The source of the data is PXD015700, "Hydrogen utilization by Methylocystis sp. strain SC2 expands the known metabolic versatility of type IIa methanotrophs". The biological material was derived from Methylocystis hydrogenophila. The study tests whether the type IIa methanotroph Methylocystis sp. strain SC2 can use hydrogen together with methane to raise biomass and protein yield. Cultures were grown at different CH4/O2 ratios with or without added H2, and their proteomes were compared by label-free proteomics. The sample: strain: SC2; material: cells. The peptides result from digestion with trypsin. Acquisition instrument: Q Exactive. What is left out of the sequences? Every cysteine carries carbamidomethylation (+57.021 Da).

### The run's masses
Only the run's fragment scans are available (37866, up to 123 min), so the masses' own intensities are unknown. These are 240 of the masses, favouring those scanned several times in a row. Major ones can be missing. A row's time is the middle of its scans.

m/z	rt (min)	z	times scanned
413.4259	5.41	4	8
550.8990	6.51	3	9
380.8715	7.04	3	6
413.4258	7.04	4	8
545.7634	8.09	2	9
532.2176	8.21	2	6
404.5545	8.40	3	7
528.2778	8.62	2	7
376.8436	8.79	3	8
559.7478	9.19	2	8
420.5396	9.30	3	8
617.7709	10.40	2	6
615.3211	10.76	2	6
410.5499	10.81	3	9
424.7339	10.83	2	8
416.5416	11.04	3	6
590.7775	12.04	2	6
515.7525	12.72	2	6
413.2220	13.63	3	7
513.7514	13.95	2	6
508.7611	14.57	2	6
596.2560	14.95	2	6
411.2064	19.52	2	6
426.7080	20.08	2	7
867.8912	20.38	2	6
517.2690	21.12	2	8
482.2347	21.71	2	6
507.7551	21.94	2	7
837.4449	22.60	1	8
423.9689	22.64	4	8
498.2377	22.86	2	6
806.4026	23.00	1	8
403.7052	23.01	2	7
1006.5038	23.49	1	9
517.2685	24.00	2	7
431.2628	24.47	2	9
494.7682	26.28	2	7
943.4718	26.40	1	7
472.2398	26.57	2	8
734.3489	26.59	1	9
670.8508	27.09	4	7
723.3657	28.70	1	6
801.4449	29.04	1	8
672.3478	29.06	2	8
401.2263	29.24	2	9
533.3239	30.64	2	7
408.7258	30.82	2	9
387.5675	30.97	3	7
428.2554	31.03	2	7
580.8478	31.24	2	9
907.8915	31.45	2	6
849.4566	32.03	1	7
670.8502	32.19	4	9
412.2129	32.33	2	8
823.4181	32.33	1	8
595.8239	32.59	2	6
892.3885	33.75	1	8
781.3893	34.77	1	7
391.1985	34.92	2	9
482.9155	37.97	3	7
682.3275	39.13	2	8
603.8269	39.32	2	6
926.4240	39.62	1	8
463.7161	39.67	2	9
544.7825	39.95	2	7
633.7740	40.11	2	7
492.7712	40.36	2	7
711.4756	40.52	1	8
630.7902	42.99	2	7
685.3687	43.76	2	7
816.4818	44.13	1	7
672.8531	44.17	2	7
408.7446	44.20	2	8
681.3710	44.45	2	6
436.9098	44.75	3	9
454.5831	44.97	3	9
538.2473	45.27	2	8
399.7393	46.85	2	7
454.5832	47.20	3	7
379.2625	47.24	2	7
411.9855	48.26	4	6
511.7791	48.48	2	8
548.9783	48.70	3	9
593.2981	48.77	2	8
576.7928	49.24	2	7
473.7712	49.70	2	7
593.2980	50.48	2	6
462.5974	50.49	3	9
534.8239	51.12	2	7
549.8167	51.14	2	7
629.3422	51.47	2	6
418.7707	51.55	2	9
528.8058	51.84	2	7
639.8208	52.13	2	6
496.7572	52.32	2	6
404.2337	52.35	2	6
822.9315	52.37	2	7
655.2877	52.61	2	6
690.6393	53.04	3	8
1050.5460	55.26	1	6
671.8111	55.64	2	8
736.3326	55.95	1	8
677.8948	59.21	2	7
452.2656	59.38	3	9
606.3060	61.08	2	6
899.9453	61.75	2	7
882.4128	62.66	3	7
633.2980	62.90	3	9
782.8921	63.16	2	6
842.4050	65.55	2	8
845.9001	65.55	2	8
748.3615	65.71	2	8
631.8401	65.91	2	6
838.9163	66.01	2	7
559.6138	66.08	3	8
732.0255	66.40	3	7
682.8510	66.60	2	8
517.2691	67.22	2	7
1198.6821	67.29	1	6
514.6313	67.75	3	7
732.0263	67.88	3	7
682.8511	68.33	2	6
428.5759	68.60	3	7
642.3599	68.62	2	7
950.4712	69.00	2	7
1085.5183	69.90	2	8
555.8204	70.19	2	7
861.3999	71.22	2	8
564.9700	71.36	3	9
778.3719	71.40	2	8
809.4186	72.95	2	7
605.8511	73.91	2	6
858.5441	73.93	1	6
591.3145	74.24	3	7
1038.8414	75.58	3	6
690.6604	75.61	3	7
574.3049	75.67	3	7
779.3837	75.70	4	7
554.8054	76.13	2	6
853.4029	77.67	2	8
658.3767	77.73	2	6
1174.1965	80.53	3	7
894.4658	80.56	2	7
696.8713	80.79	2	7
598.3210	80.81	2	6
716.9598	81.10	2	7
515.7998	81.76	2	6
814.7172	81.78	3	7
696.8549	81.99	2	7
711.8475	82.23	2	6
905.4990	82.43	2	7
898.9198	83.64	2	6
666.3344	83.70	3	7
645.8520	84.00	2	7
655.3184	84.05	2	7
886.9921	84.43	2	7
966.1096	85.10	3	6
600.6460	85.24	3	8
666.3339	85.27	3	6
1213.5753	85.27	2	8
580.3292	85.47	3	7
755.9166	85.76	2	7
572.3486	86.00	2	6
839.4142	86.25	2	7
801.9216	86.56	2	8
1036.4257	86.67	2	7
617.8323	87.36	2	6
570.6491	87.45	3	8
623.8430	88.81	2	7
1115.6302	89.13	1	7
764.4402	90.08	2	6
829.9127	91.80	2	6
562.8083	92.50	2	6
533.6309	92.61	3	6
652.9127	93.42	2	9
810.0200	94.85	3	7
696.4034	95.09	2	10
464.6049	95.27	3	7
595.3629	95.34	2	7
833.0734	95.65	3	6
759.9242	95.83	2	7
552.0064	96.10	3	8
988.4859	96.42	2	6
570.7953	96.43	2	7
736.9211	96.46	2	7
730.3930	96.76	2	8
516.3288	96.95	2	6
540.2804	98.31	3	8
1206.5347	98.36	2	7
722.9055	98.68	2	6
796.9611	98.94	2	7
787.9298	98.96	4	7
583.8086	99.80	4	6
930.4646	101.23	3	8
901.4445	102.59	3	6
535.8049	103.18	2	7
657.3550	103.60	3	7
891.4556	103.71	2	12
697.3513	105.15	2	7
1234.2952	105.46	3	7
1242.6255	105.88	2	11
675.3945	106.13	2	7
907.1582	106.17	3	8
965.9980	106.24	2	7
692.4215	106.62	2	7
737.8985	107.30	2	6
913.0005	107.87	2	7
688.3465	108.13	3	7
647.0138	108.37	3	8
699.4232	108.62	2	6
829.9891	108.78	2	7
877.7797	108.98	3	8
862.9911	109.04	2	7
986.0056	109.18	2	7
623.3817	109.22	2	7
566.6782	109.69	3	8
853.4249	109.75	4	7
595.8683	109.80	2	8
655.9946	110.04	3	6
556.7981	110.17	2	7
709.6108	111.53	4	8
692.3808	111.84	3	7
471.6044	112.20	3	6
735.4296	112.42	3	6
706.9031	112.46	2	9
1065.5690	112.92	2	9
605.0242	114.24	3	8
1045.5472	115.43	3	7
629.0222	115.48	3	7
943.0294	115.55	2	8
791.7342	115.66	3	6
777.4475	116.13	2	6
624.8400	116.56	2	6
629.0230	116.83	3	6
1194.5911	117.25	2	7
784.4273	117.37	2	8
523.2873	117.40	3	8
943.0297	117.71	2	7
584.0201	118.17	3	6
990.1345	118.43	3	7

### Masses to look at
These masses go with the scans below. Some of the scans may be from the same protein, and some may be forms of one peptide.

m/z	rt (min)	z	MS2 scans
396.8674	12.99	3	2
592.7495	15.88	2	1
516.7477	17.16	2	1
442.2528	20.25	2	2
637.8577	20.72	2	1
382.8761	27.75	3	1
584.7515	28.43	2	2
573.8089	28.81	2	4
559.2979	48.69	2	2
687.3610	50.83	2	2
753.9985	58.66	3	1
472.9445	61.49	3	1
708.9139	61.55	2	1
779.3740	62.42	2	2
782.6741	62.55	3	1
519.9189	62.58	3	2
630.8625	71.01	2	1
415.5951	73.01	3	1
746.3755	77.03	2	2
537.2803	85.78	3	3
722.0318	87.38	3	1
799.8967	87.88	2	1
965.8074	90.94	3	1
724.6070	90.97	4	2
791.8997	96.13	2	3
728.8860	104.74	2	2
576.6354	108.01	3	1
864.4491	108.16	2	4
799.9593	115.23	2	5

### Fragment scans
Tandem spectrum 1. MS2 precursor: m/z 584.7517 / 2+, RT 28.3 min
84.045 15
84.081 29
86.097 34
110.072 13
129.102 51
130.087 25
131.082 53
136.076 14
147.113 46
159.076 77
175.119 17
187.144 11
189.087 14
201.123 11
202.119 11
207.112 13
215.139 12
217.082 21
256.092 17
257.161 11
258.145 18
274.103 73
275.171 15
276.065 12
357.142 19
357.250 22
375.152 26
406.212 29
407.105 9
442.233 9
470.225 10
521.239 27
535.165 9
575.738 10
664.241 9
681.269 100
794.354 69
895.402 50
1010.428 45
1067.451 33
Peptide: TGDTLCDMQK, almost certain, 99%
From: Elongation factor G (fusA, A0A3G8M7C7, Methylocystis rosea)
Peak assignments:
681.269: y5
159.076: b2
274.103: b3
794.354: y6
131.082: a2
129.102: y1-H2O
895.402: y7
147.113: y1
1010.428: y8
86.097: L/I immonium
1067.451: y9
406.212: y3
84.081: K-NH3 immonium
521.239: y4
375.152: b4
130.087: y1-NH3
217.082: internal DT
357.142: b4-H2O
258.145: y2-NH3
256.092: b3-H2O
275.171: y2
84.045: Q-NH3 immonium
189.087: internal DT-CO
276.065: internal CD
215.139: internal TL
187.144: internal TL-CO
257.161: y2-H2O
470.225: b5-H2O
535.165: internal CDMQ
664.241: y5-NH3
407.105: internal CDM

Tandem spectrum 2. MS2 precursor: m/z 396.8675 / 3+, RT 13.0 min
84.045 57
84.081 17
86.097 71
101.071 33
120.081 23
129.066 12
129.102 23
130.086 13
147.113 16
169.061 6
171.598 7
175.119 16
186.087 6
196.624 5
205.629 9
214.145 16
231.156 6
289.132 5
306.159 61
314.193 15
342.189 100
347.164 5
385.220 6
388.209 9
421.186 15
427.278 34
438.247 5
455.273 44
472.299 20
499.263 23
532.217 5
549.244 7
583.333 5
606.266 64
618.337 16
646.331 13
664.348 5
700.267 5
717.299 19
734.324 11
Peptide: RGQIQGQDMR, almost certain, 99%
From: Elongation factor G (fusA, A0A3G8M7C7, Methylocystis rosea)
Peak assignments:
342.189: b3
86.097: L/I immonium
606.266: y5
306.159: y2
84.045: Q-NH3 immonium
455.273: b4
427.278: a4
101.071: Q immonium
717.299: y6-NH3
175.119: y1
421.186: y3
314.193: a3
734.324: y6
171.598: b3 2+
549.244: y4
186.087: internal GQ
532.217: y4-NH3
438.247: b4-NH3
583.333: b5
289.132: y2-NH3

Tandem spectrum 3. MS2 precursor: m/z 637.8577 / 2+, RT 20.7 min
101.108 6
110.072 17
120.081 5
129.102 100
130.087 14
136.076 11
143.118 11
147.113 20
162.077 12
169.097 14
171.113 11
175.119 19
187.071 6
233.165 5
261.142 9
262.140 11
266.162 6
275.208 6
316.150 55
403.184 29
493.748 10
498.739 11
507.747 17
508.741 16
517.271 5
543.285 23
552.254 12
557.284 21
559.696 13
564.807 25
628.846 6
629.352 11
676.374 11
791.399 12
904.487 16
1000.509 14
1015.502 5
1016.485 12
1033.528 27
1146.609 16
Peptide: KLEIDYTHKK, almost certain, 99%
From: Elongation factor G (fusA, A0A3G8M7C7, Methylocystis rosea)
Peak assignments:
129.102: y1-H2O
1033.528: y8
564.807: b9 2+
147.113: y1
110.072: H immonium
1146.609: y9
904.487: y7
1000.509: b8
130.087: y1-NH3
791.399: y6
1016.485: y8-NH3
676.374: y5
629.352: precursor-NH3 2+
136.076: Y immonium
101.108: a1
628.846: precursor-H2O 2+
275.208: y2
1015.502: y8-H2O
517.271: y8 2+

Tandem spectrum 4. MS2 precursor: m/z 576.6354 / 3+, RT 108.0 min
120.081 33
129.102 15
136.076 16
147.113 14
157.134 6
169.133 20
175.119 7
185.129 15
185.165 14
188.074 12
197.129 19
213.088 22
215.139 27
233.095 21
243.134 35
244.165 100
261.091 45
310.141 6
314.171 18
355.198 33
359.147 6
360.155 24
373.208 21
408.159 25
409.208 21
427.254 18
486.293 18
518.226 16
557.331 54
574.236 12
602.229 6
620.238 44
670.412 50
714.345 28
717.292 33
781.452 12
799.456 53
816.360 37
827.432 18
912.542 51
Peptide: MEFPDPVIEIAIEPK, almost certain, 99%
From: Elongation factor G (fusA, A0A3G8M7C7, Methylocystis rosea)
Peak assignments:
244.165: y2
557.331: y5
799.456: y7
912.542: y8
670.412: y6
261.091: b2
620.238: b5
816.360: b7
243.134: internal IE
355.198: y3-H2O
717.292: b6
120.081: F immonium
215.139: internal IE-CO
408.159: b3
360.155: internal FPD
213.088: internal PD
409.208: internal PDPV
373.208: y3
233.095: a2
169.133: internal PV-CO
197.129: internal PV
486.293: y4
427.254: internal IEIA
314.171: internal EIA
129.102: y1-H2O
185.129: internal IA
147.113: y1
781.452: y7-H2O
157.134: internal IA-CO
310.141: internal PDP
602.229: b5-H2O

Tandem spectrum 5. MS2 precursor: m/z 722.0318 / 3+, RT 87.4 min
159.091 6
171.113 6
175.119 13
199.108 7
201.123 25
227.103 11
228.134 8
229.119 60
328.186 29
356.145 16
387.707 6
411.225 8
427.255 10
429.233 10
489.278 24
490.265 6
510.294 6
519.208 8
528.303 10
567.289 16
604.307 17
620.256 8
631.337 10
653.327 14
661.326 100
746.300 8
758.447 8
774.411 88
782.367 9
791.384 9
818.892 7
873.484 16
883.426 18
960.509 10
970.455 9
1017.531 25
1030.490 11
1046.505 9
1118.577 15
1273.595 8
Peptide: VEVVTPEEYTGSVIGDLNSR, almost certain, 99%
From: Elongation factor G (fusA, A0A3G8M7C7, Methylocystis rosea)
Peak assignments:
661.326: y6
774.411: y7
229.119: b2
328.186: b3
201.123: a2
1017.531: y10
489.278: y4
604.307: y5
873.484: y8
356.145: internal PEE
1118.577: y11
175.119: y1
227.103: internal PE
960.509: y9
429.233: internal EVVT
528.303: b5
427.255: b4
1046.505: b9
228.134: internal LN
519.208: internal PEEY
620.256: internal PEEYT
1273.595: b12-H2O
199.108: internal TP
818.892: y15 2+
387.707: y7 2+
510.294: b5-H2O
171.113: internal IG

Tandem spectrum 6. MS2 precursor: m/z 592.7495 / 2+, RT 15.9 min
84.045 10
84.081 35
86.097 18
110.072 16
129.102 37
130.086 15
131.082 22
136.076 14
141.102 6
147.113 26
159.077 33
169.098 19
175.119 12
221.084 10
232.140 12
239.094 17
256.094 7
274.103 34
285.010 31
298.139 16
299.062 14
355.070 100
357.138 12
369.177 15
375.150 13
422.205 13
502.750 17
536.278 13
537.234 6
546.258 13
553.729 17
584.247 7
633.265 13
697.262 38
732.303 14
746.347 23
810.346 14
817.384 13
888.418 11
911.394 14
Relative to scan 1, the neutral mass is about 16.00 Da heavier. Recurring here: scan 1's b2, b3, b4 and y1. Shifted by that mass: that scan's y3 to 422.205, y4 to 537.234, y5 to 697.262, y6 to 810.346, y7 to 911.394.
Peptide: TGDTLCDM(+15.99)QK, almost certain, 99%
From: Elongation factor G (fusA, A0A3G8M7C7, Methylocystis rosea)
Peak assignments:
697.262: y5
129.102: y1-H2O
84.081: K-NH3 immonium
274.103: b3
159.077: b2
147.113: y1
746.347: y6-CH4SO
131.082: a2
86.097: L/I immonium
130.086: y1-NH3
810.346: y6
911.394: y7
375.150: b4
633.265: y5-CH4SO
422.205: y3
357.138: b4-H2O
84.045: Q-NH3 immonium
256.094: b3-H2O
537.234: y4

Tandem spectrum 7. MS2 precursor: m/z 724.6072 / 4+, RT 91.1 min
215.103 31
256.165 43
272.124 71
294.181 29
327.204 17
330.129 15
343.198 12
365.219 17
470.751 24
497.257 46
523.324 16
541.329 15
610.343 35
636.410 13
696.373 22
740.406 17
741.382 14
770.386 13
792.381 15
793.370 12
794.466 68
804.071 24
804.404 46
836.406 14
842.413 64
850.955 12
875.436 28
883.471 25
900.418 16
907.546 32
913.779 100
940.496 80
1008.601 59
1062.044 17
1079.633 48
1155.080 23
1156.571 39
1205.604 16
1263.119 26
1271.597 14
Peptide: GVDVDTGEELDRKPLDSEPFSMLAFK, almost certain, 99%
From: Elongation factor G (fusA, A0A3G8M7C7, Methylocystis rosea)
Peak assignments:
913.779: y24 3+
940.496: y8
272.124: b3
842.413: y22 3+
804.404: b15-NH3 2+
1156.571: y10
215.103: internal VD
294.181: y2
875.436: y23 3+
1263.119: y22 2+
883.471: y15 2+
470.751: y8 2+
804.071: y21 3+
1155.080: y20 2+
696.373: y6
1062.044: y18 2+
365.219: y3
1205.604: y21 2+
330.129: internal DVD
1271.597: y11
770.386: y20 3+

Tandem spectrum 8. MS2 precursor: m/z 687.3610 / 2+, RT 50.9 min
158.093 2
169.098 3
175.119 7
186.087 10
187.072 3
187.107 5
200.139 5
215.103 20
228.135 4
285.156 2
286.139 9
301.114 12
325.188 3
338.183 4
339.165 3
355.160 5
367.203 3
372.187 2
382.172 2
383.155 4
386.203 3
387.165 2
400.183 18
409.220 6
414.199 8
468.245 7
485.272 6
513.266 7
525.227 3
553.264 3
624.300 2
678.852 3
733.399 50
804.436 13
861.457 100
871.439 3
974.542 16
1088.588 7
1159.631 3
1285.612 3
Peptide: VDANIGAPQVAYR, almost certain, 99%
From: Elongation factor G (fusA, A0A3G8M7C7, Methylocystis rosea)
Peak assignments:
861.457: y8
733.399: y6
215.103: b2
400.183: b4
974.542: y9
804.436: y7
301.114: internal DAN
186.087: internal AN
286.139: b3
414.199: internal DANI
1088.588: y10
513.266: b5
175.119: y1
485.272: a5
409.220: y3
200.139: internal NI-CO
187.107: a2
228.135: internal NI
383.155: b4-NH3
338.183: y2
1159.631: y11
367.203: y6 2+
187.072: internal DA
169.098: internal AP
325.188: internal PQV
678.852: precursor-NH3 2+
553.264: b6-NH3
624.300: b7-NH3
382.172: b4-H2O
372.187: a4
158.093: y1-NH3
285.156: internal NIG

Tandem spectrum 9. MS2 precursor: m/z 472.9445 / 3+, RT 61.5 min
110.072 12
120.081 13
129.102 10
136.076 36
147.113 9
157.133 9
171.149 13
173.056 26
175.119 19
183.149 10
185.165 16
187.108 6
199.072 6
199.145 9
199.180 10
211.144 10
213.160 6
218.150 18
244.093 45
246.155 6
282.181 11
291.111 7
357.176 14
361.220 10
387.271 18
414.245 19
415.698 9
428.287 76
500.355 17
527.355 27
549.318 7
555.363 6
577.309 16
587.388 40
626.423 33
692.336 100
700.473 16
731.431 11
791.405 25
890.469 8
Peptide: RVTGYDVVVPLAK, almost certain, 99%
From: Alpha-ketoacid dehydrogenase subunit beta (F7D13_12855, A0ABX6ELG1, Methylocystis rosea)
Peak assignments:
692.336: b6
428.287: y4
136.076: Y immonium
626.423: y6
527.355: y5
791.405: b7
414.245: b4
218.150: y2
577.309: b5
171.149: internal VV-CO
120.081: b2-NH3 2+
282.181: internal PLA
129.102: y1-H2O
183.149: internal PL-CO
211.144: internal PL
147.113: y1
199.145: internal VV
890.469: b8
549.318: a5

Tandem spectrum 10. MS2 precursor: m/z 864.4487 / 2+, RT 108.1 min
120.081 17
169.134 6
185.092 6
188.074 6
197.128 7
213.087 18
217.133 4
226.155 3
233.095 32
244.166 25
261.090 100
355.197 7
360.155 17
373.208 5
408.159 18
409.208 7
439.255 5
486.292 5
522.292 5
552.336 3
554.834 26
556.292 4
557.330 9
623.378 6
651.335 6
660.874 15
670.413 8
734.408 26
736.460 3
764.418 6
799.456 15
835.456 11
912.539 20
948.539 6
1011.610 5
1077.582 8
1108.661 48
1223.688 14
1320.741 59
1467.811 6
Same neutral mass as scan 4, in a different charge state and at about the same time. Shared peaks include scan 4's b3, y2, y3, y4, y5, y6, y7 and y8.
Peptide: MEFPDPVIEIAIEPK, almost certain, 99%
From: Elongation factor G (fusA, A0A3G8M7C7, Methylocystis rosea)
Peak assignments:
261.090: b2
1320.741: y12
1108.661: y10
233.095: a2
554.834: y10 2+
734.408: y13 2+
244.166: y2
912.539: y8
408.159: b3
213.087: internal PD
120.081: F immonium
360.155: internal FPD
799.456: y7
660.874: y12 2+
1223.688: y11
557.330: y5
670.413: y6
355.197: y3-H2O
197.128: internal PV
409.208: internal PDPV
169.134: internal PV-CO
651.335: internal PDPVIE
1467.811: y13
185.092: internal PD-CO
623.378: internal PVIEIA
373.208: y3
1011.610: y9
486.292: y4
522.292: internal PDPVI
439.255: internal PVIE
552.336: internal PVIEI
226.155: y2-H2O

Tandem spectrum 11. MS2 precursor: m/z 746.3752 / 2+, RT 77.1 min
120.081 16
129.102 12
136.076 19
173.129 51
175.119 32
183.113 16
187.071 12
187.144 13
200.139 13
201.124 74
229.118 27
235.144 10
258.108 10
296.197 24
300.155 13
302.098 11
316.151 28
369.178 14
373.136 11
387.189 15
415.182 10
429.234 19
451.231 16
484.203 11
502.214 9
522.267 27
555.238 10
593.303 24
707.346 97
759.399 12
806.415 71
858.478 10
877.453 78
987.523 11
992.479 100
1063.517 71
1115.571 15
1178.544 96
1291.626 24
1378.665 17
Peptide: TAGFGAEVAAEIAER, highly likely, 90%
From: Alpha-ketoacid dehydrogenase subunit beta (F7D13_12855, A0ABX6ELG1, Methylocystis rosea)
Peak assignments:
175.119: y1
120.081: F immonium
1115.571: y11
759.399: y7
858.478: y8

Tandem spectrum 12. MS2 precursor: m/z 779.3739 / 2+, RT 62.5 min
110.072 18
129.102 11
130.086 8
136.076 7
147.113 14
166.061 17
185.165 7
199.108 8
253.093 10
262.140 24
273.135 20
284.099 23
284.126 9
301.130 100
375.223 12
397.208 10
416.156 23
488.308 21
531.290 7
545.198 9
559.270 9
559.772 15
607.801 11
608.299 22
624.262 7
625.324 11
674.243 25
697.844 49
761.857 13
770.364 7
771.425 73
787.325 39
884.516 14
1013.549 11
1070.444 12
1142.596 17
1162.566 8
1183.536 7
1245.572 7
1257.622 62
Peptide: YHDEEIPADLLDK, almost certain, 99%
From: Elongation factor G (fusA, A0A3G8M7C7, Methylocystis rosea)
Peak assignments:
301.130: b2
771.425: y7
1257.622: y11
697.844: y12 2+
787.325: b6
674.243: b5
262.140: y2
416.156: b3
488.308: y4
273.135: a2
110.072: H immonium
1142.596: y10
884.516: y8
147.113: y1
1070.444: b9
375.223: y3
129.102: y1-H2O
1013.549: y9
397.208: internal IPAD
253.093: internal HD
545.198: b4
284.126: internal PAD
130.086: y1-NH3
136.076: Y immonium
1183.536: b10
770.364: precursor-H2O 2+

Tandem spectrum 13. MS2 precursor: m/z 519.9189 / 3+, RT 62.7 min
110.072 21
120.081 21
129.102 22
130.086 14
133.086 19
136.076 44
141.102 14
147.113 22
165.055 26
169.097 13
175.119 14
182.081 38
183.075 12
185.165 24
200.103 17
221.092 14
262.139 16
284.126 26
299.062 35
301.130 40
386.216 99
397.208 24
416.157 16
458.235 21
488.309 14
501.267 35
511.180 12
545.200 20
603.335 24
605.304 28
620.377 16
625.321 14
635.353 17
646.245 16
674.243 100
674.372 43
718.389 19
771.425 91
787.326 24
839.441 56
The same neutral mass as scan 12, in a different charge state and at about the same time. The peaks in common include scan 12's b3, b4, b5, b6, y1, y2, y4 and y7.
Peptide: YHDEEIPADLLDK, almost certain, 99%
From: Elongation factor G (fusA, A0A3G8M7C7, Methylocystis rosea)
Peak assignments:
674.243: b5
386.216: y7 2+
771.425: y7
136.076: Y immonium
674.372: y6
301.130: b2
284.126: internal PAD
603.335: y5
397.208: internal IPAD
787.326: b6
129.102: y1-H2O
147.113: y1
110.072: H immonium
545.200: b4
262.139: y2
646.245: a5
416.157: b3
130.086: y1-NH3
141.102: internal PA-CO
625.321: internal PADLLD
488.309: y4
169.097: internal PA
511.180: internal HDEE

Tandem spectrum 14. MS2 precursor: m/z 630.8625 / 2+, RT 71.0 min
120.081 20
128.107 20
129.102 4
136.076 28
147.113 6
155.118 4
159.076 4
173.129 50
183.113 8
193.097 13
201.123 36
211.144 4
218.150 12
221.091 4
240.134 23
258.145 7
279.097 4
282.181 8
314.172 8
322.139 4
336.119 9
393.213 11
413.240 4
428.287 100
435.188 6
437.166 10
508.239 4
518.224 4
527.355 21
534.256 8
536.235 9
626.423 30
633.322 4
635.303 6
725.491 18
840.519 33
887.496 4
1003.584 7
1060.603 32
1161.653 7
Relative to scan 9, the neutral mass is about 156.10 Da lighter. Recurring here: scan 9's y1, y2, y4, y5 and y6. Shifted by that mass: scan 9's b4 to 258.145 (b3 here), b6 to 536.235 (b5 here), b7 to 635.303 (b6 here).
Peptide: VTGYDVVVPLAK, almost certain, 99%
From: Alpha-ketoacid dehydrogenase subunit beta (F7D13_12855, A0ABX6ELG1, Methylocystis rosea)
Peak assignments:
428.287: y4
173.129: a2
201.123: b2
840.519: y8
1060.603: y10
626.423: y6
136.076: Y immonium
240.134: b3-H2O
527.355: y5
725.491: y7
193.097: internal GY-CO
218.150: y2
437.166: internal TGYD
336.119: internal GYD
536.235: b5
183.113: b2-H2O
314.172: internal DVV
282.181: internal PLA
1161.653: y11
258.145: b3
1003.584: y9
435.188: internal GYDV
635.303: b6
147.113: y1
518.224: b5-H2O
159.076: internal TG
508.239: a5
279.097: internal YD
221.091: internal GY
129.102: y1-H2O
322.139: internal TGY
211.144: internal PL
413.240: internal DVVV

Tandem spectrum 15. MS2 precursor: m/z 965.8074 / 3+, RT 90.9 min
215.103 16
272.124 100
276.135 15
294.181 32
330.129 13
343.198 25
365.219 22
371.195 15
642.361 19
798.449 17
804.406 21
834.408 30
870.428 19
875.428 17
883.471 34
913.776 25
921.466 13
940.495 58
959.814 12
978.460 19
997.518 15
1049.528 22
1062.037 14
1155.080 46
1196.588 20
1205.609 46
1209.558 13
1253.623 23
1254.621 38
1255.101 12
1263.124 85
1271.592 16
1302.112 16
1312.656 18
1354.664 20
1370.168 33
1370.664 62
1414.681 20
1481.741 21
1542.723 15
Same neutral mass as scan 7, in a different charge state and at about the same time. The peaks in common include scan 7's y8, y11, y15 2+, y18 2+, y20 2+, y21 2+, y22 2+ and y24 3+.
Peptide: GVDVDTGEELDRKPLDSEPFSMLAFK, almost certain, 99%
From: Elongation factor G (fusA, A0A3G8M7C7, Methylocystis rosea)
Peak assignments:
272.124: b3
1263.124: y22 2+
1370.664: y24 2+ 13C
940.495: y8
1155.080: y20 2+
1205.609: y21 2+
1254.621: y22-NH3 2+
883.471: y15 2+
1370.168: y24 2+
294.181: y2
343.198: a4
913.776: y24 3+
365.219: y3
1481.741: y13
804.406: b15-NH3 2+
1414.681: b13
1196.588: y21-H2O 2+
870.428: b16 2+
978.460: b18 2+
1312.656: y23 2+
1271.592: y11
215.103: internal VD
371.195: b4
997.518: y17 2+
1062.037: y18 2+
1209.558: b22 2+
330.129: internal DVD
959.814: precursor-H2O 3+

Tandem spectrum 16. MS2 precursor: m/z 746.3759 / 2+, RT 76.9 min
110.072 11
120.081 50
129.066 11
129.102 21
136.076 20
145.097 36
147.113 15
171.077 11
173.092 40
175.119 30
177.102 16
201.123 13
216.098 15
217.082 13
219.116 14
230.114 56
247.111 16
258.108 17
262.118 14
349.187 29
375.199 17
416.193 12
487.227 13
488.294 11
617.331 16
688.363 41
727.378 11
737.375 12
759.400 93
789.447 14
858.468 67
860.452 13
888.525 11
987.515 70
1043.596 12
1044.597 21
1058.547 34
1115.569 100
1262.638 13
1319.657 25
Same precursor as scan 11 and at about the same time. Recurring here: scan 11's y1, y7, y8 and y11.
Peptide: TAGFGAEVAAEIAER, almost certain, 99%
From: Alpha-ketoacid dehydrogenase subunit beta (F7D13_12855, A0ABX6ELG1, Methylocystis rosea)
Peak assignments:
1115.569: y11
759.400: y7
987.515: y9
858.468: y8
230.114: b3
120.081: F immonium
688.363: y6
173.092: b2
145.097: a2
1058.547: y10
175.119: y1
1319.657: y13
375.199: y3
258.108: internal GAE
617.331: y5
262.118: internal GFG
1262.638: y12
487.227: b6-H2O
416.193: b5-H2O
737.375: precursor-H2O 2+
129.066: internal AG

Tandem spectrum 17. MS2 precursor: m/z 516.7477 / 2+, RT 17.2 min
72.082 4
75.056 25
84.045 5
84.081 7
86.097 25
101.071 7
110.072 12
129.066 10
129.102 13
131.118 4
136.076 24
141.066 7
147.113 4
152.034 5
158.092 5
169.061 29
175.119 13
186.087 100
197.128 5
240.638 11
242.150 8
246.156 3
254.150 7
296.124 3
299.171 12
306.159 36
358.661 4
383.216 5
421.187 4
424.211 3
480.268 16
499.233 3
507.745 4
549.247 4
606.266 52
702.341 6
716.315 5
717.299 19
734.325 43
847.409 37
Against scan 2, the neutral mass is about 156.10 Da lighter. Shared peaks include that scan's y1, y2, y3, y4, y5 and y6. Moved by the same mass: scan 2's b3 to 186.087 (b2 here), b4 to 299.171 (b3 here).
Peptide: GQIQGQDMR, almost certain, 99%
From: Elongation factor G (fusA, A0A3G8M7C7, Methylocystis rosea)
Peak assignments:
186.087: b2
606.266: y5
734.325: y6
847.409: y7
306.159: y2
169.061: b2-NH3
86.097: L/I immonium
717.299: y6-NH3
175.119: y1
299.171: b3
242.150: internal QI
101.071: Q immonium
158.092: a2
716.315: y6-H2O
84.045: Q-NH3 immonium
421.187: y3
507.745: precursor-H2O 2+
358.661: y6-H2O 2+
549.247: y4
424.211: y7 2+

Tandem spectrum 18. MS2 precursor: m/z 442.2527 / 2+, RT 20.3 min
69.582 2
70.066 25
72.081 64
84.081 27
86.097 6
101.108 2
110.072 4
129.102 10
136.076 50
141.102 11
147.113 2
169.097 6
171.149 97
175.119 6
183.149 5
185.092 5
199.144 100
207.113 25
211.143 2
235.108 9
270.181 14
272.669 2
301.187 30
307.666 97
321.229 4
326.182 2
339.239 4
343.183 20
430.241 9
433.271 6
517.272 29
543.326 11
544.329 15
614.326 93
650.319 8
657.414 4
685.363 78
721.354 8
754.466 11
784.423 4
Peptide: VVAPSSPAR, almost certain, 99%
From: Alpha-ketoacid dehydrogenase subunit beta (F7D13_12855, A0ABX6ELG1, Methylocystis rosea)
Peak assignments:
199.144: b2
307.666: y6 2+
171.149: a2
614.326: y6
685.363: y7
72.081: V immonium
517.272: y5
70.066: P immonium
207.113: y4-NH3 2+
343.183: y7 2+
270.181: b3
141.102: internal AP-CO
430.241: y4
169.097: internal AP
175.119: y1
185.092: internal PS
784.423: y8
326.182: y3-NH3

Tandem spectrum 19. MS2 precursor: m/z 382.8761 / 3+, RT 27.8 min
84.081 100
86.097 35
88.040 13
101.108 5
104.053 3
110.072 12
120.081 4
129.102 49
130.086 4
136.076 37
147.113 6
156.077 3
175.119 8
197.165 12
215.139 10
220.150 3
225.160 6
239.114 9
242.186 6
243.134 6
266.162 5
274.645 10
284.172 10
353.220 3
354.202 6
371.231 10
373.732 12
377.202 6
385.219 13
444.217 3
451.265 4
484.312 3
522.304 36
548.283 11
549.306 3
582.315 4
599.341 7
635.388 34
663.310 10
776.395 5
Compared with scan 3, the neutral mass is about 128.09 Da lighter. The peaks in common include that scan's y1. Shifted by that mass: scan 3's y5 to 548.283 (y4 here), y6 to 663.310 (y5 here), y7 to 776.395 (y6 here).
Peptide: KLEIDYTHK, almost certain, 99%
From: Elongation factor G (fusA, A0A3G8M7C7, Methylocystis rosea)
Peak assignments:
84.081: K-NH3 immonium
129.102: y1-H2O
136.076: Y immonium
86.097: L/I immonium
385.219: y3
88.040: D immonium
110.072: H immonium
548.283: y4
274.645: y4 2+
284.172: y2
663.310: y5
371.231: b3
215.139: internal LE-CO
239.114: internal TH
599.341: b5
147.113: y1
225.160: b2-NH3
243.134: internal LE
354.202: b3-NH3
242.186: b2
377.202: precursor-NH3 3+
101.108: a1
266.162: y2-H2O
776.395: y6
130.086: y1-NH3
582.315: b5-NH3
353.220: b3-H2O
484.312: b4
444.217: y7-H2O 2+

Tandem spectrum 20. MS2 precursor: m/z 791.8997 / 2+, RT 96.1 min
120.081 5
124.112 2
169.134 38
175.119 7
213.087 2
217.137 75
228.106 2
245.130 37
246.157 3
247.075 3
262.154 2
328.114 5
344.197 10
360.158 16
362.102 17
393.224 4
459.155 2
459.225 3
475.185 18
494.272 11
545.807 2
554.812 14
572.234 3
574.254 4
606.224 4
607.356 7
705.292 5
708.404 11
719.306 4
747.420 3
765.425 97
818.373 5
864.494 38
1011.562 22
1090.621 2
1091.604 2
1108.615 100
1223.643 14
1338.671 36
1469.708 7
Peptide: IMDDPFVGTITFAR, almost certain, 99%
From: Elongation factor G (fusA, A0A3G8M7C7, Methylocystis rosea)
Peak assignments:
1108.615: y10
765.425: y7
217.137: a2
864.494: y8
245.130: b2
1338.671: y12
1011.562: y9
475.185: b4
362.102: internal MDD
360.158: b3
554.812: y10 2+
1223.643: y11
708.404: y6
494.272: y4
344.197: internal PFV
607.356: y5
1469.708: y13
175.119: y1
818.373: b7
120.081: F immonium
328.114: internal DDP
719.306: b6
393.224: y3
246.157: y2
747.420: y7-H2O
459.225: internal DPFV
247.075: internal MD
572.234: b5
545.807: y10-H2O 2+
459.155: internal MDDP
213.087: internal DP

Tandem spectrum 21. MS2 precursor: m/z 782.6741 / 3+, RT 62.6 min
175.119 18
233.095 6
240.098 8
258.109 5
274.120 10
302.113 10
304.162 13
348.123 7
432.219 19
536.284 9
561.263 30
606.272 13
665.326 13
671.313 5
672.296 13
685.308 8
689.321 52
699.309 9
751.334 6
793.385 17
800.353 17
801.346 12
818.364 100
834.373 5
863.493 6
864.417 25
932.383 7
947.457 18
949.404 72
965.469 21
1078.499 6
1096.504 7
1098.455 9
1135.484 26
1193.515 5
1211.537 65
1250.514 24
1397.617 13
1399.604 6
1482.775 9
Peptide: IGEVHEGAATMDWMEQEQER, almost certain, 99%
From: Elongation factor G (fusA, A0A3G8M7C7, Methylocystis rosea)
Peak assignments:
818.364: y6
949.404: y7
1211.537: b12
689.321: y5
561.263: y4
1135.484: y8
864.417: b9
1250.514: y9
965.469: b10
432.219: y3
947.457: b10-H2O
175.119: y1
793.385: b8
800.353: y6-H2O
672.296: y5-NH3
1397.617: b13
606.272: b12 2+
665.326: b6
304.162: y2
801.346: y6-NH3
302.113: internal DW
274.120: internal DW-CO
536.284: b5
699.309: b13 2+
240.098: internal EQ-H2O
348.123: internal TMD
1096.504: b11
932.383: y7-NH3
1078.499: b11-H2O
233.095: internal TM
1193.515: b12-H2O
671.313: y5-H2O
258.109: internal EQ

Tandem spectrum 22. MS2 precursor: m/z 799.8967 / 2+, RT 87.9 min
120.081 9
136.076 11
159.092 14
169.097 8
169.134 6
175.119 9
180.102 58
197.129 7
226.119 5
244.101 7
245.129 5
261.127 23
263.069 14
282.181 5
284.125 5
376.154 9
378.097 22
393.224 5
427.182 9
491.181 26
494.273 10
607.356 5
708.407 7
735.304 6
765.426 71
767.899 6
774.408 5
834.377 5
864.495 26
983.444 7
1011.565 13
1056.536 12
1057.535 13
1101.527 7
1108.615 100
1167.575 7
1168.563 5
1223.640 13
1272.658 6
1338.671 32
Against scan 20, this peptide measures about 15.99 Da heavier. The peaks in common include scan 20's y5, y6, y7, y8, y9, y10, y11 and y12. Moved by the same mass: scan 20's b2 to 261.127, b3 to 376.154, b4 to 491.181, b6 to 735.304, b7 to 834.377.
Peptide: IM(+15.99)DDPFVGTITFAR, almost certain, 99%
From: Elongation factor G (fusA, A0A3G8M7C7, Methylocystis rosea)
Peak assignments:
1108.615: y10
765.426: y7
1338.671: y12
491.181: b4
864.495: y8
261.127: b2
378.097: internal M(+15.99)DD
263.069: internal M(+15.99)D
1011.565: y9
1223.640: y11
494.273: y4
120.081: F immonium
427.182: b4-CH4SO
376.154: b3
175.119: y1
708.407: y6
197.129: b2-CH4SO
767.899: precursor-CH4SO 2+
735.304: b6
834.377: b7
607.356: y5
393.224: y3
245.129: internal PF

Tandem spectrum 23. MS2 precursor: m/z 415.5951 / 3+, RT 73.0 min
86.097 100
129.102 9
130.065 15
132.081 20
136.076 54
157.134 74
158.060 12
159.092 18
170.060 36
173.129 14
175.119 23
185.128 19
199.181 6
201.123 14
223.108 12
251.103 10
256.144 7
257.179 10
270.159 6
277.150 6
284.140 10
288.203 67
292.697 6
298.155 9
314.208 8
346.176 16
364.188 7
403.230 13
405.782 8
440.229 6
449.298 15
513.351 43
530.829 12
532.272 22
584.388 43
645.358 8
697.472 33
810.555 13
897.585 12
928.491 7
Peptide: ALYSLLAPIKR, almost certain, 98%
From: Alpha-ketoacid dehydrogenase subunit beta (F7D13_12855, A0ABX6ELG1, Methylocystis rosea)
Peak assignments:
86.097: L/I immonium
157.134: a2
136.076: Y immonium
513.351: y4
584.388: y5
697.472: y6
175.119: y1
185.128: b2
346.176: internal LYS-H2O
449.298: y8 2+
201.123: internal SL
173.129: internal SL-CO
810.555: y7
223.108: internal YS-CO
530.829: y9 2+
897.585: y8
257.179: y4 2+
251.103: internal YS
405.782: y7 2+
314.208: internal SLL
364.188: internal LYS
292.697: y5 2+
Another precursor seems to contribute: WKPWLEDIR, charge 3, m/z 414.89; its peaks: y2 288.203, y3 403.230, y4 532.272, y5 645.358, y7 928.491

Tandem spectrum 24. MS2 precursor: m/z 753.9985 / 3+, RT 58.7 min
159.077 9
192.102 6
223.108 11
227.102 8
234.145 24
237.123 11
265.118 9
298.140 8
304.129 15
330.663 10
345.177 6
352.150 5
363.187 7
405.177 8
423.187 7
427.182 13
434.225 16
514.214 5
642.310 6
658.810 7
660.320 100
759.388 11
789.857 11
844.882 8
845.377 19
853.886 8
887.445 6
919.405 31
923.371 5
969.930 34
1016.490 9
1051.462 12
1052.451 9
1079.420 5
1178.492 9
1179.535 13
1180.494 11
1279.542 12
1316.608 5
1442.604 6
Peptide: ASYTMQFDHYEQVPEAESK, almost certain, 99%
From: Elongation factor G (fusA, A0A3G8M7C7, Methylocystis rosea)
Peak assignments:
660.320: y6
969.930: y16 2+
919.405: y15 2+
234.145: y2
845.377: y14-NH3 2+
434.225: y4
304.129: b3-H2O
427.182: internal PEAE
1051.462: y17 2+
759.388: y7
237.123: internal YT-CO
789.857: y13 2+
330.663: y6 2+
1016.490: y9
159.077: b2
265.118: internal YT
853.886: y14 2+
844.882: y14-H2O 2+
405.177: b4-H2O
298.140: internal PEA
227.102: internal PE
658.810: y11 2+
363.187: y3
423.187: b4
345.177: y3-H2O
887.445: y8
642.310: y6-H2O
1316.608: y11
514.214: internal PEAES
352.150: internal SYT

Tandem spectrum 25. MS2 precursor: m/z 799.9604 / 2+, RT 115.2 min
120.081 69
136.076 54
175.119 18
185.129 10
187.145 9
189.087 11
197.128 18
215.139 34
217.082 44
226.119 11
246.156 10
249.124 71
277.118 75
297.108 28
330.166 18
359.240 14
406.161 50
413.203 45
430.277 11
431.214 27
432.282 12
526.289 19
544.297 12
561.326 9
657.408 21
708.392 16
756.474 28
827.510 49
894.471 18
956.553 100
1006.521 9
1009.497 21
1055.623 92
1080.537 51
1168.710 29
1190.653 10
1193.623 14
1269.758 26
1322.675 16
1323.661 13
Peptide: SEITLVEAVNLALAR, almost certain, 99%
From: a variant or close relative of Alpha-ketoacid dehydrogenase subunit beta (F7D13_12855, A0ABX6ELG1, Methylocystis rosea)
Peak assignments:
956.553: y9
1055.623: y10
827.510: y8
413.203: b4-H2O
217.082: b2
215.139: internal IT
1168.710: y11
756.474: y7
431.214: b4
1269.758: y12
657.408: y6
526.289: b5-H2O
175.119: y1
330.166: b3
197.128: internal IT-H2O
359.240: y3
544.297: b5
189.087: a2
430.277: y4
185.129: internal LA
246.156: y2
187.145: internal IT-CO

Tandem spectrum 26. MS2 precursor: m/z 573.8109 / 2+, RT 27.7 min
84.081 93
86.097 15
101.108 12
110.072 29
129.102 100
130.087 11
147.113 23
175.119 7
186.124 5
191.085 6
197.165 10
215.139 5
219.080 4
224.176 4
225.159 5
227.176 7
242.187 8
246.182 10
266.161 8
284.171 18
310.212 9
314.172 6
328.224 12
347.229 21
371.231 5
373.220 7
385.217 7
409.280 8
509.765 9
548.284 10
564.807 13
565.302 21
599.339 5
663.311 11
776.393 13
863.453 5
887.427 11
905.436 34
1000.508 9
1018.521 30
Same neutral mass as scan 19, at another charge and at about the same time. Shared peaks include that scan's b3, b5, y1, y2, y3, y4, y5 and y6.
Peptide: KLEIDYTHK, almost certain, 99%
From: Elongation factor G (fusA, A0A3G8M7C7, Methylocystis rosea)
Peak assignments:
129.102: y1-H2O
84.081: K-NH3 immonium
905.436: y7
1018.521: y8
110.072: H immonium
147.113: y1
565.302: precursor-NH3 2+
284.171: y2
86.097: L/I immonium
776.393: y6
564.807: precursor-H2O 2+
101.108: a1
130.087: y1-NH3
887.427: y7-H2O
663.311: y5
548.284: y4
1000.508: b8
509.765: y8 2+
242.187: b2
266.161: y2-H2O
385.217: y3
863.453: b7
371.231: b3
599.339: b5
225.159: b2-NH3
224.176: b2-H2O

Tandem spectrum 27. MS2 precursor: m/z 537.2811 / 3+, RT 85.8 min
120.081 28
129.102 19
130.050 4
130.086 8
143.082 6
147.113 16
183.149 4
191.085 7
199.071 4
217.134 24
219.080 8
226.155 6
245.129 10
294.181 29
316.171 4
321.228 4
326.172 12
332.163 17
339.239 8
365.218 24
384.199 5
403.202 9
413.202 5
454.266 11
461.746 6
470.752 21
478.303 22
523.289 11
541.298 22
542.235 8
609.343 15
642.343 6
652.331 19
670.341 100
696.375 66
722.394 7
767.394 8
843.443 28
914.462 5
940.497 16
Compared with scan 7, this peptide measures about 1285.58 Da lighter. Shared peaks include scan 7's y2, y3, y6, y8 and y8 2+.
Peptide: KPLDSEPFSMLAFK, almost certain, 99%
From: Elongation factor G (fusA, A0A3G8M7C7, Methylocystis rosea)
Peak assignments:
670.341: b6
696.375: y6
294.181: y2
843.443: y7
120.081: F immonium
217.134: internal PF-CO
365.218: y3
478.303: y4
541.298: b5
470.752: y8 2+
652.331: b6-H2O
129.102: y1-H2O
332.163: internal PFS
940.497: y8
147.113: y1
609.343: y5
326.172: internal PLD
523.289: b5-H2O
454.266: b4
245.129: internal PF
403.202: internal SMLA
219.080: internal SM
130.086: y1-NH3
767.394: b7
339.239: b3
191.085: internal SM-CO
461.746: y8-H2O 2+
226.155: b2
642.343: a6
914.462: b8
384.199: b7 2+
413.202: internal PLDS
316.171: internal MLA
321.228: b3-H2O

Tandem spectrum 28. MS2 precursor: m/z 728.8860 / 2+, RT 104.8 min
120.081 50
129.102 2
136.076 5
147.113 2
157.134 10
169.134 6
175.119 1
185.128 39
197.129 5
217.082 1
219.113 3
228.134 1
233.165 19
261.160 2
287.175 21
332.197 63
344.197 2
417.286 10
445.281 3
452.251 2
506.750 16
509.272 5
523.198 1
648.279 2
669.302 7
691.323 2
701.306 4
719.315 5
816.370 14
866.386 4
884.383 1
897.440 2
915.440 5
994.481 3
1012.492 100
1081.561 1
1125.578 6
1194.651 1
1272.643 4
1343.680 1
Peptide: IAFIPVFCGSAFK, almost certain, 99%
From: Elongation factor G (fusA, A0A3G8M7C7, Methylocystis rosea)
Peak assignments:
1012.492: y9
332.197: b3
120.081: F immonium
185.128: b2
233.165: internal FI-CO
506.750: y9 2+
816.370: y7
417.286: a4
157.134: a2
669.302: y6
169.134: internal PV-CO
1125.578: y10
509.272: y5
197.129: internal PV
915.440: y8
1272.643: y11
994.481: y9-H2O
219.113: internal AF
445.281: b4
261.160: internal FI
648.279: internal PVFCGS
344.197: internal PVF
452.251: y4
147.113: y1
129.102: y1-H2O
1343.680: y12

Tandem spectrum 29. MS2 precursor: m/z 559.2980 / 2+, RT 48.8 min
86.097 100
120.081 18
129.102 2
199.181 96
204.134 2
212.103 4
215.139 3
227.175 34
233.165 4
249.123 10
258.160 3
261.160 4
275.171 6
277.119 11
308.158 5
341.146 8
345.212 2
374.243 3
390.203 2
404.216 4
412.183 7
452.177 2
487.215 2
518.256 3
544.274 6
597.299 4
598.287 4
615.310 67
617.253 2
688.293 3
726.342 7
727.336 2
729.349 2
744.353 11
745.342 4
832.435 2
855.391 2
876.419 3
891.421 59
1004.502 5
Peptide: IIFEPNEAGK, almost certain, 99%
From: Elongation factor G (fusA, A0A3G8M7C7, Methylocystis rosea)
Peak assignments:
86.097: L/I immonium
199.181: a2
615.310: y6
891.421: y8
227.175: b2
120.081: F immonium
277.119: internal FE
744.353: y7
249.123: internal FE-CO
341.146: internal EPN
412.183: internal PNEA
726.342: y7-H2O
275.171: y3
1004.502: y9
308.158: y6 2+
233.165: internal IF-CO
261.160: internal IF
404.216: y4
598.287: y6-NH3
597.299: y6-H2O
212.103: internal PN
518.256: y5
374.243: b3
129.102: y1-H2O
204.134: y2
390.203: internal IFE

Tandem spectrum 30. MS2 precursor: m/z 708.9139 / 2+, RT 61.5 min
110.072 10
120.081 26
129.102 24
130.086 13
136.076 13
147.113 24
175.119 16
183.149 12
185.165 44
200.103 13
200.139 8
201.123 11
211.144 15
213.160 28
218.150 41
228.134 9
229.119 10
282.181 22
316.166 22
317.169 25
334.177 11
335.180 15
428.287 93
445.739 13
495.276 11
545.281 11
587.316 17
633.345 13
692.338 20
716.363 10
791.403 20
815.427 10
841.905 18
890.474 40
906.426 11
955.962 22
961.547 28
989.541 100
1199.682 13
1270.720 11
Same neutral mass as scan 9, in a different charge state and at about the same time. Shared peaks include that scan's b6, b7, b8, y1, y2 and y4.
Peptide: RVTGYDVVVPLAK, almost certain, 99%
From: Alpha-ketoacid dehydrogenase subunit beta (F7D13_12855, A0ABX6ELG1, Methylocystis rosea)
Peak assignments:
989.541: b9
428.287: y4
218.150: y2
890.474: b8
961.547: a9
129.102: y1-H2O
147.113: y1
282.181: internal PLA
692.338: b6
791.403: b7
211.144: internal PL
1199.682: b11
136.076: Y immonium
130.086: y1-NH3
445.739: b8 2+
183.149: internal PL-CO
201.123: y2-NH3
495.276: b9 2+
1270.720: b12
200.139: y2-H2O

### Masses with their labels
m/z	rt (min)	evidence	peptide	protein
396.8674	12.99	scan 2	RGQIQGQDMR	fusA
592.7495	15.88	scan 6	TGDTLCDM(+15.99)QK	fusA
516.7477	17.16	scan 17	GQIQGQDMR	fusA
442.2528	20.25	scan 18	VVAPSSPAR	Alpha-ketoacid dehydrogenase subunit beta (A0ABX6ELG1)
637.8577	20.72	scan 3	KLEIDYTHKK	fusA
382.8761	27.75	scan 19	KLEIDYTHK	fusA
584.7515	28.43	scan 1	TGDTLCDMQK	fusA
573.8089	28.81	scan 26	KLEIDYTHK	fusA
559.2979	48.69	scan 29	IIFEPNEAGK	fusA
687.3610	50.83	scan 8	VDANIGAPQVAYR	fusA
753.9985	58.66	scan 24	ASYTMQFDHYEQVPEAESK	fusA
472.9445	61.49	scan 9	RVTGYDVVVPLAK	Alpha-ketoacid dehydrogenase subunit beta (A0ABX6ELG1)
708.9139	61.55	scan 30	RVTGYDVVVPLAK	Alpha-ketoacid dehydrogenase subunit beta (A0ABX6ELG1)
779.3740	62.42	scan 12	YHDEEIPADLLDK	fusA
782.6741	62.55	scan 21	IGEVHEGAATMDWMEQEQER	fusA
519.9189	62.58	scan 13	YHDEEIPADLLDK	fusA
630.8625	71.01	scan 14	VTGYDVVVPLAK	Alpha-ketoacid dehydrogenase subunit beta (A0ABX6ELG1)
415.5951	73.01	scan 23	ALYSLLAPIKR	Alpha-ketoacid dehydrogenase subunit beta (A0ABX6ELG1)
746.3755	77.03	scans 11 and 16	TAGFGAEVAAEIAER	Alpha-ketoacid dehydrogenase subunit beta (A0ABX6ELG1)
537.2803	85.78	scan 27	KPLDSEPFSMLAFK	fusA
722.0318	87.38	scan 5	VEVVTPEEYTGSVIGDLNSR	fusA
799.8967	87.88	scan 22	IM(+15.99)DDPFVGTITFAR	fusA
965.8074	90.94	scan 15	GVDVDTGEELDRKPLDSEPFSMLAFK	fusA
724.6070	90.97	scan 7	GVDVDTGEELDRKPLDSEPFSMLAFK	fusA
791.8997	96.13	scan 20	IMDDPFVGTITFAR	fusA
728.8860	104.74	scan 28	IAFIPVFCGSAFK	fusA
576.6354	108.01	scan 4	MEFPDPVIEIAIEPK	fusA
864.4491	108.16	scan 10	MEFPDPVIEIAIEPK	fusA
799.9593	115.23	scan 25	SEITLVEAVNLALAR	a variant or close relative of Alpha-ketoacid dehydrogenase subunit beta (A0ABX6ELG1)

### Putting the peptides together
- Scans 1, 2, 3, 4, 5, 6, 7, 8, 10, 12, 13, 15, 17, 19, 20, 21, 22, 24, 26, 27, 28 and 29: 16 peptides of Elongation factor G (fusA, A0A3G8M7C7, Methylocystis rosea). These scans cover residues 40-59, 195-207, 252-264, 290-329, 385-394, 401-415, 471-483, 489-498, 511-520, 607-636 and 666-684 of its 691 residues.
- Scans 9, 11, 14, 16, 18, 23, 25 and 30: 6 peptides of Alpha-ketoacid dehydrogenase subunit beta (F7D13_12855, A0ABX6ELG1, Methylocystis rosea) or of its close relatives.